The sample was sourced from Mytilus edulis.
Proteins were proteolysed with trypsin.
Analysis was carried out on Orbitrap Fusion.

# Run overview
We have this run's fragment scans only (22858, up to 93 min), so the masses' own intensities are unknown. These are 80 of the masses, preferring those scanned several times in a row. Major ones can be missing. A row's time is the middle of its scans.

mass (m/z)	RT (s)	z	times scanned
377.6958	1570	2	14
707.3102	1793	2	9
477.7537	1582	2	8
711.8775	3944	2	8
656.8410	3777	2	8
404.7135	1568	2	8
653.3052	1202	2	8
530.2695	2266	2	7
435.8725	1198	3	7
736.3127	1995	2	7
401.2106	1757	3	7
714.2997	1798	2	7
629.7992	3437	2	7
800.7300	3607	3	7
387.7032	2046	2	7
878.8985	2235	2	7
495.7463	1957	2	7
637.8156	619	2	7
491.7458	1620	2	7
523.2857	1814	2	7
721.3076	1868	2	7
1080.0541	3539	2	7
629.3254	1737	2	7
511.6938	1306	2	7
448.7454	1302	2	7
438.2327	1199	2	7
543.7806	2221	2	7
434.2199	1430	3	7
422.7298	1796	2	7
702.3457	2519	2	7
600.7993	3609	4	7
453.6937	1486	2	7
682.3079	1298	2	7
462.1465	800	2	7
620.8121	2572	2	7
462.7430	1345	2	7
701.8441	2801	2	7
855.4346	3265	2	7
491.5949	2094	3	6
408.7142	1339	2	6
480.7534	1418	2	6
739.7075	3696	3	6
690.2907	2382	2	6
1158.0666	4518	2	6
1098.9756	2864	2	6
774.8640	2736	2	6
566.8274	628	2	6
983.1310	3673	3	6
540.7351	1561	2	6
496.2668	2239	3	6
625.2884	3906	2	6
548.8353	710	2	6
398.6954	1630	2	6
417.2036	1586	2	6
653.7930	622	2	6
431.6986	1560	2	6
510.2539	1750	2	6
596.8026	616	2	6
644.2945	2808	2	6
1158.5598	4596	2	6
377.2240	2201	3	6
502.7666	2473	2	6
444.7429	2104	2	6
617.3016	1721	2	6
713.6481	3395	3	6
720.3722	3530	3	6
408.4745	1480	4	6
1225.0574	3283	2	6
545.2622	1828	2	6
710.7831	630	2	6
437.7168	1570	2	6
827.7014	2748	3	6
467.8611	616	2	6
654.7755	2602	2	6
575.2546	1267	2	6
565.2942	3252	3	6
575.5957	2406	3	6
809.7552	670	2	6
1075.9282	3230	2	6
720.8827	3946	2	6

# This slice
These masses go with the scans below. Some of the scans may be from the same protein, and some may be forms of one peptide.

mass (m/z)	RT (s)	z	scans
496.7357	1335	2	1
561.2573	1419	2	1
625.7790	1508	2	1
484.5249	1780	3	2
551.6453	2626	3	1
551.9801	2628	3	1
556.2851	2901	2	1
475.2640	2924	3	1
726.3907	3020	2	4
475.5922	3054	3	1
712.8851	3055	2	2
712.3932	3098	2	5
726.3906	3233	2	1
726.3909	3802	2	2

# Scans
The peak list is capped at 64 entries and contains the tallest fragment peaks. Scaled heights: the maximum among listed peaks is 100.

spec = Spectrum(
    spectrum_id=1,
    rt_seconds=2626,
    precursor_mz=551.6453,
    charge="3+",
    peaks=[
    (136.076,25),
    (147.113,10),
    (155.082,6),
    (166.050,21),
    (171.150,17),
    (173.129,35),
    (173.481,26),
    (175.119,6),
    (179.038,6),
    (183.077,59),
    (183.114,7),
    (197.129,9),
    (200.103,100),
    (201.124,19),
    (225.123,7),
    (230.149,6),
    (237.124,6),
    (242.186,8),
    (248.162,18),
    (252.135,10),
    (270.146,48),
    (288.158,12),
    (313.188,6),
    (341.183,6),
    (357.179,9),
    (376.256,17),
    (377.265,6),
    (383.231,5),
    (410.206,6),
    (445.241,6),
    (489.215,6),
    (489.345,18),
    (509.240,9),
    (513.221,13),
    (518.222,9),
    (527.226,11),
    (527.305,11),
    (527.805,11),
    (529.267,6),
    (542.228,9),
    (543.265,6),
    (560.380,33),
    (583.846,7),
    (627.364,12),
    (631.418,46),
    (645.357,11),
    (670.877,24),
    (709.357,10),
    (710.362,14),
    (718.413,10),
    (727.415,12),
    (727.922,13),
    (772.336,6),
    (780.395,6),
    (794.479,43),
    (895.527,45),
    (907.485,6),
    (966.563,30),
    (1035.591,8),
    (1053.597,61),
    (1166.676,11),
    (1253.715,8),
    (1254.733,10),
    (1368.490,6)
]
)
Candidate peptides:
- AQLSSLSATYAALKTK (99%)
Ions assigned: 136.076: Imm-Y; 147.113: y1; 173.129: internal LS-CO; 183.077: b2-NH3; 183.114: internal LS-H2O; 200.103: b2; 201.124: internal LS; 230.149: y2-H2O; 242.186: internal LK; 248.162: y2; 270.146: internal LSS-H2O; 288.158: internal LSS; 313.188: b3; 376.256: y3; 489.345: y4; 527.305: y10 2+; 527.805: y10 2+ isotope; 560.380: y5; 583.846: y11 2+; 627.364: y12 2+; 631.418: y6; 670.877: y13 2+; 718.413: y14-H2O 2+; 727.415: y14 2+; 727.922: y14 2+ isotope; 794.479: y7; 895.527: y8; 966.563: y9; 1035.591: y10-H2O; 1053.597: y10; 1166.676: y11; 1253.715: y12

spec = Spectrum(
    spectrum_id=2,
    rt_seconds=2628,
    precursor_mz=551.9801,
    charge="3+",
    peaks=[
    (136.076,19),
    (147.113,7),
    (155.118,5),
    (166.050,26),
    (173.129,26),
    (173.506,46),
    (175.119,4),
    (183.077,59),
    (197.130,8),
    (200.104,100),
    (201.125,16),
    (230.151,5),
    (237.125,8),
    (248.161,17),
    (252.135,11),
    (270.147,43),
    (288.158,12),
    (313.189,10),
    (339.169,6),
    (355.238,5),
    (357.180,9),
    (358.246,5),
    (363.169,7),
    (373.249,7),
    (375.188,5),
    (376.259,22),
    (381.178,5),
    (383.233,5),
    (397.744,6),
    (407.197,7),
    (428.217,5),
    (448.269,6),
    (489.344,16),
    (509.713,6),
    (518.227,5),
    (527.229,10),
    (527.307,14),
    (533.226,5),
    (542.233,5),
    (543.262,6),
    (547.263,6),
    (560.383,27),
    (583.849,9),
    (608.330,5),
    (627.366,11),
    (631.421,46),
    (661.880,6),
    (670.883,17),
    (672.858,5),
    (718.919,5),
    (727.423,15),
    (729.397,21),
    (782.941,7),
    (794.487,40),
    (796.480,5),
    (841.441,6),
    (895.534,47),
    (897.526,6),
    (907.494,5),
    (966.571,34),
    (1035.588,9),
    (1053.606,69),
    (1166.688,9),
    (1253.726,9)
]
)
Candidate peptides:
- AQLSSLSATYAALKTK via the M+1 peak (99%)
Ions assigned: 136.076: Imm-Y; 147.113: y1; 173.129: internal LS-CO; 183.077: b2-NH3; 200.104: b2; 201.125: internal LS; 230.151: y2-H2O; 248.161: y2; 270.147: internal LSS-H2O; 288.158: internal LSS; 313.189: b3; 358.246: y3-H2O; 376.259: y3; 397.744: y7 2+; 407.197: internal ATYA; 448.269: y8 2+; 489.344: y4; 527.307: y10 2+; 560.383: y5; 583.849: y11 2+; 627.366: y12 2+; 631.421: y6; 661.880: y13-H2O 2+; 670.883: y13 2+; 718.919: y14-NH3 2+; 727.423: y14 2+; 782.941: y15-NH3 2+; 794.487: y7; 841.441: b9-H2O; 895.534: y8; 966.571: y9; 1035.588: y10-H2O; 1053.606: y10; 1166.688: y11; 1253.726: y12

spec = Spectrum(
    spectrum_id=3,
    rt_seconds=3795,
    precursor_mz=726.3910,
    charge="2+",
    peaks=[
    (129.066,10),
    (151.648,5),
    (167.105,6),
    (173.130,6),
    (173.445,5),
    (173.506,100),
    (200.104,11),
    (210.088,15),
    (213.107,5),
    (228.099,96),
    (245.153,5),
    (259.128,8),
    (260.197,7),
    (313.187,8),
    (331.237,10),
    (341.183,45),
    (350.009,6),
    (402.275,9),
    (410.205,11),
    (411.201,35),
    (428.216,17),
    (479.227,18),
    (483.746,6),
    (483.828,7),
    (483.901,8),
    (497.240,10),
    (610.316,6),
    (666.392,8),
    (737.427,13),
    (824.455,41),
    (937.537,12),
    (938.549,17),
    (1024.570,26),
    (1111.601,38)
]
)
Candidate peptides:
- (+27.99)-AQLSSLSATYAALK (90%)
Ions assigned: 200.104: a2; 210.088: b2-H2O; 228.099: b2; 260.197: y2; 313.187: a3; 331.237: y3; 341.183: b3; 402.275: y4; 410.205: b4-H2O; 428.216: b4; 497.240: b5-H2O; 610.316: b6-H2O; 666.392: y6; 737.427: y7; 824.455: y8; 937.537: y9; 1024.570: y10; 1111.601: y11

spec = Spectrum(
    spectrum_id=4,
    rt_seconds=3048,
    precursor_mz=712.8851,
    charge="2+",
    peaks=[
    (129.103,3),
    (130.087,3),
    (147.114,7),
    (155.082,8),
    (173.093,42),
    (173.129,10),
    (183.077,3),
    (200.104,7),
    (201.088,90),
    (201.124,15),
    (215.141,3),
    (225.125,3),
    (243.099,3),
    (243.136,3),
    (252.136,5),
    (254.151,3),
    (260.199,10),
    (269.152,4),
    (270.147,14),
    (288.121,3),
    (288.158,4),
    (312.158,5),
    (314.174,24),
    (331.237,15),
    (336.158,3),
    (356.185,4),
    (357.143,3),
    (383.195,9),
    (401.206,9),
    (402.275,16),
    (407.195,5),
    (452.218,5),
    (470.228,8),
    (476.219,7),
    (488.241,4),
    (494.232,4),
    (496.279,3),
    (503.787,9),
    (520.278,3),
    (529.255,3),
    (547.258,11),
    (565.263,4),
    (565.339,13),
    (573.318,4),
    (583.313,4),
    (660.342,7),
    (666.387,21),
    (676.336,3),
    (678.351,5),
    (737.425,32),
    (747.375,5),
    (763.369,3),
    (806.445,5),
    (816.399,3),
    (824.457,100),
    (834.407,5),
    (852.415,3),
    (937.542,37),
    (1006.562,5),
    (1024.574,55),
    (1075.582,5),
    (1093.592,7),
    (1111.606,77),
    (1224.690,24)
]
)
Compared with scan 3, the neutral mass is about 27.01 Da lighter. Shared peaks include that scan's y3, y4, y6, y7, y8, y9, y10 and y11. Moved by the same mass: that scan's b2 to 201.088, b3 to 314.174, b4 to 401.206.
Candidate peptides:
- AQ(+0.98)LSSLSATYAALK (98%)
Ions assigned: 129.103: y1-H2O; 130.087: y1-NH3; 147.114: y1; 173.093: a2; 173.129: internal LS-CO; 183.077: b2-H2O; 201.088: b2; 201.124: internal LS; 215.141: internal Q(+0.98)L-CO; 243.136: internal Q(+0.98)L; 260.199: y2; 270.147: internal LSS-H2O; 288.158: internal LSS; 314.174: b3; 331.237: y3; 336.158: internal ATY; 383.195: b4-H2O; 401.206: b4; 402.275: y4; 407.195: internal ATYA; 470.228: b5-H2O; 488.241: b5; 503.787: y10-H2O 2+; 565.339: y5; 583.313: b6-H2O; 666.387: y6; 737.425: y7; 806.445: y8-H2O; 824.457: y8; 937.542: y9; 1006.562: y10-H2O; 1024.574: y10; 1093.592: y11-H2O; 1111.606: y11; 1224.690: y12

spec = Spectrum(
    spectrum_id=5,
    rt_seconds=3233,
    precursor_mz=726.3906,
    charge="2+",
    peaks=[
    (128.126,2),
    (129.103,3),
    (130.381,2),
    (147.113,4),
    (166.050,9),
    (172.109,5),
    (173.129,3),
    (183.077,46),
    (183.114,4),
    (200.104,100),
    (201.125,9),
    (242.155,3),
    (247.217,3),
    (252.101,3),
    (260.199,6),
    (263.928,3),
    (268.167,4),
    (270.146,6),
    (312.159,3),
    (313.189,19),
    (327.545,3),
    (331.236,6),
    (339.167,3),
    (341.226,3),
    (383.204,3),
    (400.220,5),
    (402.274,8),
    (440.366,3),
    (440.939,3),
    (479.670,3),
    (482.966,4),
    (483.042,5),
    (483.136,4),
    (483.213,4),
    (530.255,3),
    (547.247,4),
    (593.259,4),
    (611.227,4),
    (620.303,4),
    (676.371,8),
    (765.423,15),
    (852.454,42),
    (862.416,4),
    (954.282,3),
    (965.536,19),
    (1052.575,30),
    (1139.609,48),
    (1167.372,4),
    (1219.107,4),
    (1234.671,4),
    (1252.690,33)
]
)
The same precursor as scan 3, but 9 min earlier. A modification may sit on another residue here, which would move the fragments between the two sites. Shared peaks include scan 3's y2, y3 and y4.
Candidate peptides:
- AQLSSLSAT(+27.99)YAALK (85%)
Ions assigned: 129.103: y1-H2O; 147.113: y1; 172.109: a2; 173.129: internal LS-CO; 183.077: b2-NH3; 183.114: internal LS-H2O; 200.104: b2; 201.125: internal LS; 260.199: y2; 313.189: b3; 331.236: y3; 400.220: b4; 402.274: y4; 676.371: y6-H2O; 765.423: y7; 852.454: y8; 965.536: y9; 1052.575: y10; 1139.609: y11; 1234.671: y12-H2O; 1252.690: y12

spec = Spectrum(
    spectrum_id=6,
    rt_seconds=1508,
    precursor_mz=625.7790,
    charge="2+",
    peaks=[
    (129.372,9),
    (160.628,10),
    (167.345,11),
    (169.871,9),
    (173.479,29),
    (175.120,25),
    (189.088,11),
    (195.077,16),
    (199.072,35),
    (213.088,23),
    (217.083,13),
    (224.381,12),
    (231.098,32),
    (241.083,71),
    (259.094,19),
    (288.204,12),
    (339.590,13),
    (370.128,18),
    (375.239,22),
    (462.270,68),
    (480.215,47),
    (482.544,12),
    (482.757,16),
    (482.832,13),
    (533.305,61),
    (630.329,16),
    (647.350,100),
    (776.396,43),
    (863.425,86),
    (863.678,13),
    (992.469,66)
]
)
Candidate peptides:
- EEESENASSLR (99%)
Ions assigned: 175.120: y1; 189.088: internal ES-CO; 199.072: internal ES-H2O; 217.083: internal ES; 231.098: a2; 241.083: b2-H2O; 259.094: b2; 288.204: y2; 370.128: b3-H2O; 375.239: y3; 462.270: y4; 533.305: y5; 630.329: y6-NH3; 647.350: y6; 776.396: y7; 863.425: y8; 992.469: y9

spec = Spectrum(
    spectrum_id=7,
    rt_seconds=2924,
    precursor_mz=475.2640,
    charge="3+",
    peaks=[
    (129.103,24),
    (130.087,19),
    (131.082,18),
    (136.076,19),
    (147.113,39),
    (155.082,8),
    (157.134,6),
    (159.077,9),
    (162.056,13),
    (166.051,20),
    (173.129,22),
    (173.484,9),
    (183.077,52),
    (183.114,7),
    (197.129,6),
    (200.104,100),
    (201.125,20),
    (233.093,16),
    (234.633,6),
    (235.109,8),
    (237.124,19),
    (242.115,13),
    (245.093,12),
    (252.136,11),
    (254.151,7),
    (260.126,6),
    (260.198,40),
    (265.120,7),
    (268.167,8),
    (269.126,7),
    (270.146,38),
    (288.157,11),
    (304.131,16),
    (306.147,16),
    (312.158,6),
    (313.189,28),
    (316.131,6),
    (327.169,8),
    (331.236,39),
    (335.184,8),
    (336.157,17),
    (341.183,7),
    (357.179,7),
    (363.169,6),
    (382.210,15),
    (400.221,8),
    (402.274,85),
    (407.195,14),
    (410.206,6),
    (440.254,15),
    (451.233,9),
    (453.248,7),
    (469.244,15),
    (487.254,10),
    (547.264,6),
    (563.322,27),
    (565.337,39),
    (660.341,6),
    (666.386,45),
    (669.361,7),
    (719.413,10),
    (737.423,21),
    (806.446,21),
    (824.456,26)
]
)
Compared with scan 4, the neutral mass is about 0.99 Da lighter. Recurring here: that scan's y1, y2, y3, y4, y5, y6, y7 and y8. Moved by the same mass: scan 4's b2 to 200.104, b3 to 313.189, b4 to 400.221, b5 to 487.254.
Candidate peptides:
- AQLSSLSATYAALK (99%)
Ions assigned: 129.103: y1-H2O; 130.087: y1-NH3; 131.082: internal SA-CO; 136.076: Imm-Y; 147.113: y1; 159.077: internal SA; 173.129: internal LS-CO; 183.077: b2-NH3; 183.114: internal LS-H2O; 200.104: b2; 201.125: internal LS; 235.109: internal YA; 237.124: internal TY-CO; 242.115: internal SAT-H2O; 260.126: internal SAT; 260.198: y2; 265.120: internal TY; 270.146: internal LSS-H2O; 288.157: internal LSS; 306.147: internal YAA; 313.189: b3; 331.236: y3; 336.157: internal ATY; 382.210: b4-H2O; 400.221: b4; 402.274: y4; 407.195: internal ATYA; 469.244: b5-H2O; 487.254: b5; 565.337: y5; 666.386: y6; 669.361: b7-H2O; 719.413: y7-H2O; 737.423: y7; 806.446: y8-H2O; 824.456: y8

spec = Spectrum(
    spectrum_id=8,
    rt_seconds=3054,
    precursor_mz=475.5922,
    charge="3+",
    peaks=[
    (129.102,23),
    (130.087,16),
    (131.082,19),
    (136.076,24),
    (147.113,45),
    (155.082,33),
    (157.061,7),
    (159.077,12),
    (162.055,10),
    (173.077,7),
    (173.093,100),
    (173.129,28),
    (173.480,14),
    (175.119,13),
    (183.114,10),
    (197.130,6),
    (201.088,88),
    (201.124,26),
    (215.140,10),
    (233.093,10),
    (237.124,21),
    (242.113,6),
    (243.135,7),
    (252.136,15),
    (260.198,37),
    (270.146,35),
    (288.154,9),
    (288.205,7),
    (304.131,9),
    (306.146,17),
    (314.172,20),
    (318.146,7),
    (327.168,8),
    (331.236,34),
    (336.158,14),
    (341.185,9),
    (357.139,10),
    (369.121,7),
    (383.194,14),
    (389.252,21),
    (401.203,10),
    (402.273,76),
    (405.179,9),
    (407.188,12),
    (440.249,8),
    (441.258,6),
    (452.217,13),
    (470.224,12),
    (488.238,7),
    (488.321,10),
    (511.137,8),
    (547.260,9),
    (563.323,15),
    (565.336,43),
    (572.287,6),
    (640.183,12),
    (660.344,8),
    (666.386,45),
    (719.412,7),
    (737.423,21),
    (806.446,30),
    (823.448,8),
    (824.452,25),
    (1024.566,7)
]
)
The same neutral mass as scan 4, in a different charge state and at about the same time. Shared peaks include scan 4's y2, y3, y4, y5, y6, y7, y8 and y10.
Candidate peptides:
- AQ(+0.98)LSSLSATYAALK (98%)
Ions assigned: 129.102: y1-H2O; 130.087: y1-NH3; 131.082: internal SA-CO; 136.076: Imm-Y; 147.113: y1; 159.077: internal SA; 173.093: a2; 173.129: internal LS-CO; 183.114: internal LS-H2O; 201.088: b2; 201.124: internal LS; 215.140: internal Q(+0.98)L-CO; 243.135: internal Q(+0.98)L; 260.198: y2; 270.146: internal LSS-H2O; 288.154: internal LSS; 306.146: internal YAA; 314.172: b3; 318.146: internal ATY-H2O; 331.236: y3; 336.158: internal ATY; 383.194: b4-H2O; 401.203: b4; 402.273: y4; 470.224: b5-H2O; 488.238: b5; 565.336: y5; 666.386: y6; 719.412: y7-H2O; 737.423: y7; 806.446: y8-H2O; 824.452: y8; 1024.566: y10

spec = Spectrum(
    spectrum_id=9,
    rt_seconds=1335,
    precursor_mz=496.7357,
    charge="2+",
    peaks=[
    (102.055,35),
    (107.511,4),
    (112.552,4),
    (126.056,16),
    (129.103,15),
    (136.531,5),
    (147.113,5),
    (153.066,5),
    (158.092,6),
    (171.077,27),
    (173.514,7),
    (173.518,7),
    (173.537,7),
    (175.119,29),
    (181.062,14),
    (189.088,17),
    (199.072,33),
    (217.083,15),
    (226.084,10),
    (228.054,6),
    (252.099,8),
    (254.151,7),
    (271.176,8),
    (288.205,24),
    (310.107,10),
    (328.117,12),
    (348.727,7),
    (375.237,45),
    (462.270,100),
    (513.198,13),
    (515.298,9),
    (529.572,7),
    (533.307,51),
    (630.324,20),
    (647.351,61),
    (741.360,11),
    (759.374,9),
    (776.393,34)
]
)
Relative to scan 6, the neutral mass is about 258.09 Da lighter. Shared peaks include scan 6's y1, y2, y3, y4, y5, y6 and y7.
Candidate peptides:
- ESENASSLR (99%)
Ions assigned: 102.055: a1; 158.092: y1-NH3; 175.119: y1; 189.088: a2; 199.072: b2-H2O; 217.083: b2; 271.176: y2-NH3; 288.205: y2; 328.117: b3-H2O; 375.237: y3; 462.270: y4; 513.198: b5-H2O; 515.298: y5-H2O; 533.307: y5; 630.324: y6-NH3; 647.351: y6; 759.374: y7-NH3; 776.393: y7

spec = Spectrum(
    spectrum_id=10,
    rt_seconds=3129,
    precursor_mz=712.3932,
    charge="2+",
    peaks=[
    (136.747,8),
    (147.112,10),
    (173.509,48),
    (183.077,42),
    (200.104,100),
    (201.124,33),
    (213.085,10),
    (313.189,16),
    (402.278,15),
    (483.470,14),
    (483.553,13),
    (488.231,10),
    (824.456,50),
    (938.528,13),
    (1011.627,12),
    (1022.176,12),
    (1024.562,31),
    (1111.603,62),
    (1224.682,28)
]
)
Same neutral mass as scan 7, at another charge, but 3 min later. The peaks in common include that scan's b2, b3, y1, y4 and y8.
Candidate peptides:
- AQLSSLSATYAALK (90%)
Ions assigned: 147.112: y1; 183.077: b2-NH3; 200.104: b2; 201.124: internal LS; 313.189: b3; 402.278: y4; 824.456: y8; 1024.562: y10; 1111.603: y11; 1224.682: y12

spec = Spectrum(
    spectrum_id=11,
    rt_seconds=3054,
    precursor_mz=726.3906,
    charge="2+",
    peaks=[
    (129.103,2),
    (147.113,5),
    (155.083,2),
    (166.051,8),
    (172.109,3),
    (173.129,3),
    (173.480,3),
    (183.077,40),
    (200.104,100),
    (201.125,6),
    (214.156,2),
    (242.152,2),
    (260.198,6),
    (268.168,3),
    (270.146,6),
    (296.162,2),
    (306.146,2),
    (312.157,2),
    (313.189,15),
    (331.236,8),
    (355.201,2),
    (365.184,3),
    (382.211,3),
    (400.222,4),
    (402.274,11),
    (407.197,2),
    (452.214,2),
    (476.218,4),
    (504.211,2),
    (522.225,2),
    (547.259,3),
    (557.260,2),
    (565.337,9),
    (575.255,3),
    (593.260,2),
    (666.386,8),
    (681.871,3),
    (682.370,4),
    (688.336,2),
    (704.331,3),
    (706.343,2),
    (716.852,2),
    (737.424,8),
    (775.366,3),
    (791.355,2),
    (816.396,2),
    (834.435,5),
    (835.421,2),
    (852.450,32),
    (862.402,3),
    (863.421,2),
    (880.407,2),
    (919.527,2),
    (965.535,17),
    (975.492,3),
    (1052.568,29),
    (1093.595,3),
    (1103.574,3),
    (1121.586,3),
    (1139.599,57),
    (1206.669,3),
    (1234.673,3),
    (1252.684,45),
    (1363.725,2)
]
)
Same precursor as scan 5, but 3 min earlier. A modification may sit on another residue here, which would move the fragments between the two sites. Shared peaks include scan 5's y2, y3, y4, y8, y9, y10, y11 and y12.
Candidate peptides:
- AQLSSLS(+27.99)ATYAALK (90%)
Ions assigned: 129.103: y1-H2O; 147.113: y1; 172.109: a2; 173.129: internal LS-CO; 183.077: b2-NH3; 200.104: b2; 201.125: internal LS; 214.156: internal QL-CO; 242.152: internal QL; 260.198: y2; 296.162: b3-NH3; 306.146: internal YAA; 313.189: b3; 331.236: y3; 382.211: b4-H2O; 400.222: b4; 402.274: y4; 407.197: internal ATYA; 565.337: y5; 666.386: y6; 681.871: y13-H2O 2+; 682.370: y13-H2O 2+ isotope; 737.424: y7; 834.435: y8-H2O; 835.421: y8-NH3; 852.450: y8; 965.535: y9; 1052.568: y10; 1121.586: y11-H2O; 1139.599: y11; 1234.673: y12-H2O; 1252.684: y12; 1363.725: y13-NH3

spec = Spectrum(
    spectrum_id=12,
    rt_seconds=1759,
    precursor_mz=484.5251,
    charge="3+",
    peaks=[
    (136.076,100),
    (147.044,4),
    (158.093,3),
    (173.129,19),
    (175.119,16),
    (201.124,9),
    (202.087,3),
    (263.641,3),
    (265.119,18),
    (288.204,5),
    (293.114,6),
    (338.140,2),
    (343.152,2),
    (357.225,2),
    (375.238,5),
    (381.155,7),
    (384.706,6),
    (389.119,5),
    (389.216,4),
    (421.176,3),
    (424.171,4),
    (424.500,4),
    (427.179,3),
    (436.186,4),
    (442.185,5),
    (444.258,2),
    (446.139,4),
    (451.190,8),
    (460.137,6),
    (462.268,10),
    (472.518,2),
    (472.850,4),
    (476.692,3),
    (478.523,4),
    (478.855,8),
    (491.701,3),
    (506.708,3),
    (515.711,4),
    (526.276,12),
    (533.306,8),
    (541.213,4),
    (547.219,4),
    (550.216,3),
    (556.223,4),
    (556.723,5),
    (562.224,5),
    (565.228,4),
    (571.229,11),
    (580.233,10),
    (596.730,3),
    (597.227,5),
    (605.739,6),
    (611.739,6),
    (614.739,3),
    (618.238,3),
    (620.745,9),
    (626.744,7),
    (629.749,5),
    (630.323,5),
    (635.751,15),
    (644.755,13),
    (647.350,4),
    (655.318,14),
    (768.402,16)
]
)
Compared with scan 6, this peptide measures about 201.01 Da heavier. The peaks in common include scan 6's y1, y2, y3, y4, y5 and y6.
Candidate peptides:
- YEEESENASSLR + a calcium ion in place of two protons (+37.947 Da) (site open) (90%)
Ions assigned: 136.076: Imm-Y; 158.093: y1-NH3; 173.129: internal SL-CO; 175.119: y1; 201.124: internal SL; 265.119: a2; 288.204: y2; 293.114: b2; 357.225: y3-H2O; 375.238: y3; 442.185: y8-H2O 2+; 444.258: y4-H2O; 451.190: y8 2+; 462.268: y4; 478.523: precursor-H2O 3+; 478.855: precursor-NH3 3+; 506.708: y9-H2O 2+; 515.711: y9 2+; 533.306: y5; 571.229: y10-H2O 2+; 580.233: y10 2+; 630.323: y6-NH3; 635.751: y11-H2O 2+; 644.755: y11 2+; 647.350: y6

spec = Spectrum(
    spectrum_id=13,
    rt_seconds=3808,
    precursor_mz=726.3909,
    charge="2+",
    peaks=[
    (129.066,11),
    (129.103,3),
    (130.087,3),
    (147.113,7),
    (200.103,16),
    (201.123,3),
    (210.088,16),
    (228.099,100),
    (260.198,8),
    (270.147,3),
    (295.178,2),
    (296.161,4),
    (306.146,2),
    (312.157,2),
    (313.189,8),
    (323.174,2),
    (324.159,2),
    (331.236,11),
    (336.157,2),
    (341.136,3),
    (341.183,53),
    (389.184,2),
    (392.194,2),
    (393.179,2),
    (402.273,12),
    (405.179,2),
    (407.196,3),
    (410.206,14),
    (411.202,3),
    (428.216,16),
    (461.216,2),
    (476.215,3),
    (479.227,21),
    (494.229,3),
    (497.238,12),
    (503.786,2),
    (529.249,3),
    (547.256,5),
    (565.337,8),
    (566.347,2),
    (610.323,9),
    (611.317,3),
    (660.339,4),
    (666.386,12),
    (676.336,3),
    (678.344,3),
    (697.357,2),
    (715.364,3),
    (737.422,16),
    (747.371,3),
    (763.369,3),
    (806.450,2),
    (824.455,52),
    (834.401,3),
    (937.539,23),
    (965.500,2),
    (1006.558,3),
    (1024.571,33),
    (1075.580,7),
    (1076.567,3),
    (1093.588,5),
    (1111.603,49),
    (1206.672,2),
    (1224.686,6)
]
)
The same precursor as scan 3 and at about the same time. Shared peaks include scan 3's y3, y4, y6, y7, y8, y9, y10 and y11.
Candidate peptides:
- (+27.99)-AQLSSLSATYAALK (85%)
Ions assigned: 129.103: y1-H2O; 130.087: y1-NH3; 147.113: y1; 200.103: a2; 201.123: internal LS; 210.088: b2-H2O; 228.099: b2; 260.198: y2; 306.146: internal YAA; 313.189: a3; 323.174: b3-H2O; 324.159: b3-NH3; 331.236: y3; 336.157: internal ATY; 341.183: b3; 402.273: y4; 407.196: internal ATYA; 410.206: b4-H2O; 428.216: b4; 497.238: b5-H2O; 503.786: y10-H2O 2+; 565.337: y5; 610.323: b6-H2O; 666.386: y6; 697.357: b7-H2O; 715.364: b7; 737.422: y7; 806.450: y8-H2O; 824.455: y8; 937.539: y9; 1006.558: y10-H2O; 1024.571: y10; 1093.588: y11-H2O; 1111.603: y11; 1206.672: y12-H2O; 1224.686: y12

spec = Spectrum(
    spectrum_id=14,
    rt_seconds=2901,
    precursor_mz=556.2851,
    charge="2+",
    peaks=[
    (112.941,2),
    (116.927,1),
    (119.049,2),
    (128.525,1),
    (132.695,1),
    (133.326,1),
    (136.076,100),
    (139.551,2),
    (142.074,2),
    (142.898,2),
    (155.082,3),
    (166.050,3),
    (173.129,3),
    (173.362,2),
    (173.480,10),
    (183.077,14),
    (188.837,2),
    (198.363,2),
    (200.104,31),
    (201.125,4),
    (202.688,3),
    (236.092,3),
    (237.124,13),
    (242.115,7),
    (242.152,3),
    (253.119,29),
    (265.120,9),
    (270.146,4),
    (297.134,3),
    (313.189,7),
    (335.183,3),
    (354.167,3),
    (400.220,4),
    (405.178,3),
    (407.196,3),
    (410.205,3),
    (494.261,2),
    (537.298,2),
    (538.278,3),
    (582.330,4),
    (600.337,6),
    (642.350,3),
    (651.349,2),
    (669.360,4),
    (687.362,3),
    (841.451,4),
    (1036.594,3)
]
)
Compared with scan 7, the neutral mass is about 312.21 Da lighter. Recurring here: that scan's b2, b3 and b4. Moved by the same mass: that scan's y5 to 253.119 (y2 here), y6 to 354.167 (y3 here).
Candidate peptides:
- AQLSSLSATYA (99%)
Ions assigned: 136.076: Imm-Y; 173.129: internal LS-CO; 183.077: b2-NH3; 200.104: b2; 201.125: internal LS; 237.124: internal TY-CO; 242.152: internal QL; 253.119: y2; 265.120: internal TY; 313.189: b3; 354.167: y3; 400.220: b4; 407.196: y4-H2O; 582.330: b6-H2O; 600.337: b6; 669.360: b7-H2O; 841.451: b9-H2O

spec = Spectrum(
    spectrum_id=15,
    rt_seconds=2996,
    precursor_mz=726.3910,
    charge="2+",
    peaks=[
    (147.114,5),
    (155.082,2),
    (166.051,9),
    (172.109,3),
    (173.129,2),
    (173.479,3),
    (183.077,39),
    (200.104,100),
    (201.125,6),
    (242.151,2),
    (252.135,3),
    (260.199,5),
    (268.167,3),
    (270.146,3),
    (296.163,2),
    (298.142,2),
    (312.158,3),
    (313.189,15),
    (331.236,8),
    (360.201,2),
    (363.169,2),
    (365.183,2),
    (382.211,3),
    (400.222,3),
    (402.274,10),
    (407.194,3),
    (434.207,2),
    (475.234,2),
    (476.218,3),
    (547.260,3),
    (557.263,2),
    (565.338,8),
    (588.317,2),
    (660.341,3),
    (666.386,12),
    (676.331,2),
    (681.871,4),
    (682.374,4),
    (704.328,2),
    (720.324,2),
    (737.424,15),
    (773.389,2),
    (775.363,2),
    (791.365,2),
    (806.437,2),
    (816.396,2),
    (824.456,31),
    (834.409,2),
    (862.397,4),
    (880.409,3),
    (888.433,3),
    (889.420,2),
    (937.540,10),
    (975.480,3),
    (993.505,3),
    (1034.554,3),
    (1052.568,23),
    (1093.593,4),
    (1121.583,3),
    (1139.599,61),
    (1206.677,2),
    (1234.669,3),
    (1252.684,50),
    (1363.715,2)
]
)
The same precursor as scan 3, but 13 min earlier. A modification may sit on another residue here, which would move the fragments between the two sites. The peaks in common include that scan's y2, y3, y4, y6, y7, y8 and y9.
Candidate peptides:
- AQLSS(+27.99)LSATYAALK (90%)
Ions assigned: 147.114: y1; 172.109: a2; 173.129: internal LS-CO; 183.077: b2-NH3; 200.104: b2; 201.125: internal LS; 242.151: internal QL; 260.199: y2; 296.163: b3-NH3; 313.189: b3; 331.236: y3; 382.211: b4-H2O; 400.222: b4; 402.274: y4; 407.194: internal ATYA; 565.338: y5; 666.386: y6; 681.871: y13-H2O 2+; 682.374: y13-H2O 2+ isotope; 737.424: y7; 824.456: y8; 937.540: y9; 1034.554: y10-H2O; 1052.568: y10; 1121.583: y11-H2O; 1139.599: y11; 1234.669: y12-H2O; 1252.684: y12; 1363.715: y13-NH3

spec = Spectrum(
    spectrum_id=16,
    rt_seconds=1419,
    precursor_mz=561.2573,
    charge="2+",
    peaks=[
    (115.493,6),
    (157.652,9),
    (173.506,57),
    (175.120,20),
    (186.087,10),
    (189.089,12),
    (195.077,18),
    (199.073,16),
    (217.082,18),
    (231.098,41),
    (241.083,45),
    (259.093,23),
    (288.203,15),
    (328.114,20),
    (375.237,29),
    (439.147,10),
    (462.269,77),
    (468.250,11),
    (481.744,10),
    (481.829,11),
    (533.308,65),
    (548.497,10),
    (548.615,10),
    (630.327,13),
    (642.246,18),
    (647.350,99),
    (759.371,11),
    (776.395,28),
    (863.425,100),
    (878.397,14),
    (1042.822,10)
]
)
Against scan 9, this peptide measures about 129.04 Da heavier. Recurring here: scan 9's y1, y2, y3, y4, y5, y6 and y7.
Candidate peptides:
- EESENASSLR (99%)
Ions assigned: 175.120: y1; 186.087: internal NA; 189.089: internal ES-CO; 199.073: internal ES-H2O; 217.082: internal ES; 231.098: a2; 241.083: b2-H2O; 259.093: b2; 288.203: y2; 328.114: b3-H2O; 375.237: y3; 462.269: y4; 533.308: y5; 630.327: y6-NH3; 647.350: y6; 759.371: y7-NH3; 776.395: y7; 863.425: y8

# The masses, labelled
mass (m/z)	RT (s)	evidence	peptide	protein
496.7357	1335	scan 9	ESENASSLR	Paramyosin (A0A8S3RM96)
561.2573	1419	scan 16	EESENASSLR	Paramyosin (A0A8S3RM96)
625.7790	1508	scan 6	EEESENASSLR	Paramyosin (A0A8S3RM96)
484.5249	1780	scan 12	YEEESENASSLR + a calcium ion in place of two protons (+37.947 Da) (site open)	Paramyosin (A0A8S3RM96)
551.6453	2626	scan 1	AQLSSLSATYAALKTK	Paramyosin (A0A8S3RM96)
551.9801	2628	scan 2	AQLSSLSATYAALKTK via the M+1 peak	Paramyosin (A0A8S3RM96)
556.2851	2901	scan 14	AQLSSLSATYA	Paramyosin (A0A8S3RM96)
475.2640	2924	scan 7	AQLSSLSATYAALK	Paramyosin (A0A8S3RM96)
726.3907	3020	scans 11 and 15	AQLSS(+27.99)LSATYAALK	Paramyosin (A0A8S3RM96)
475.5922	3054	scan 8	AQ(+0.98)LSSLSATYAALK	Paramyosin (A0A8S3RM96)
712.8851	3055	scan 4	AQ(+0.98)LSSLSATYAALK	Paramyosin (A0A8S3RM96)
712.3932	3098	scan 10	AQLSSLSATYAALK	Paramyosin (A0A8S3RM96)
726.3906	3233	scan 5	AQLSSLSAT(+27.99)YAALK	Paramyosin (A0A8S3RM96)
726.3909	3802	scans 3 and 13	(+27.99)-AQLSSLSATYAALK	Paramyosin (A0A8S3RM96)

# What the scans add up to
- Scans 1, 2, 3, 4, 5, 6, 7, 8, 9, 10, 11, 12, 13, 14, 15 and 16: 7 peptides of Paramyosin (MEDL_24660, A0A8S3RM96). These scans cover residues 273-300 of its 869 residues.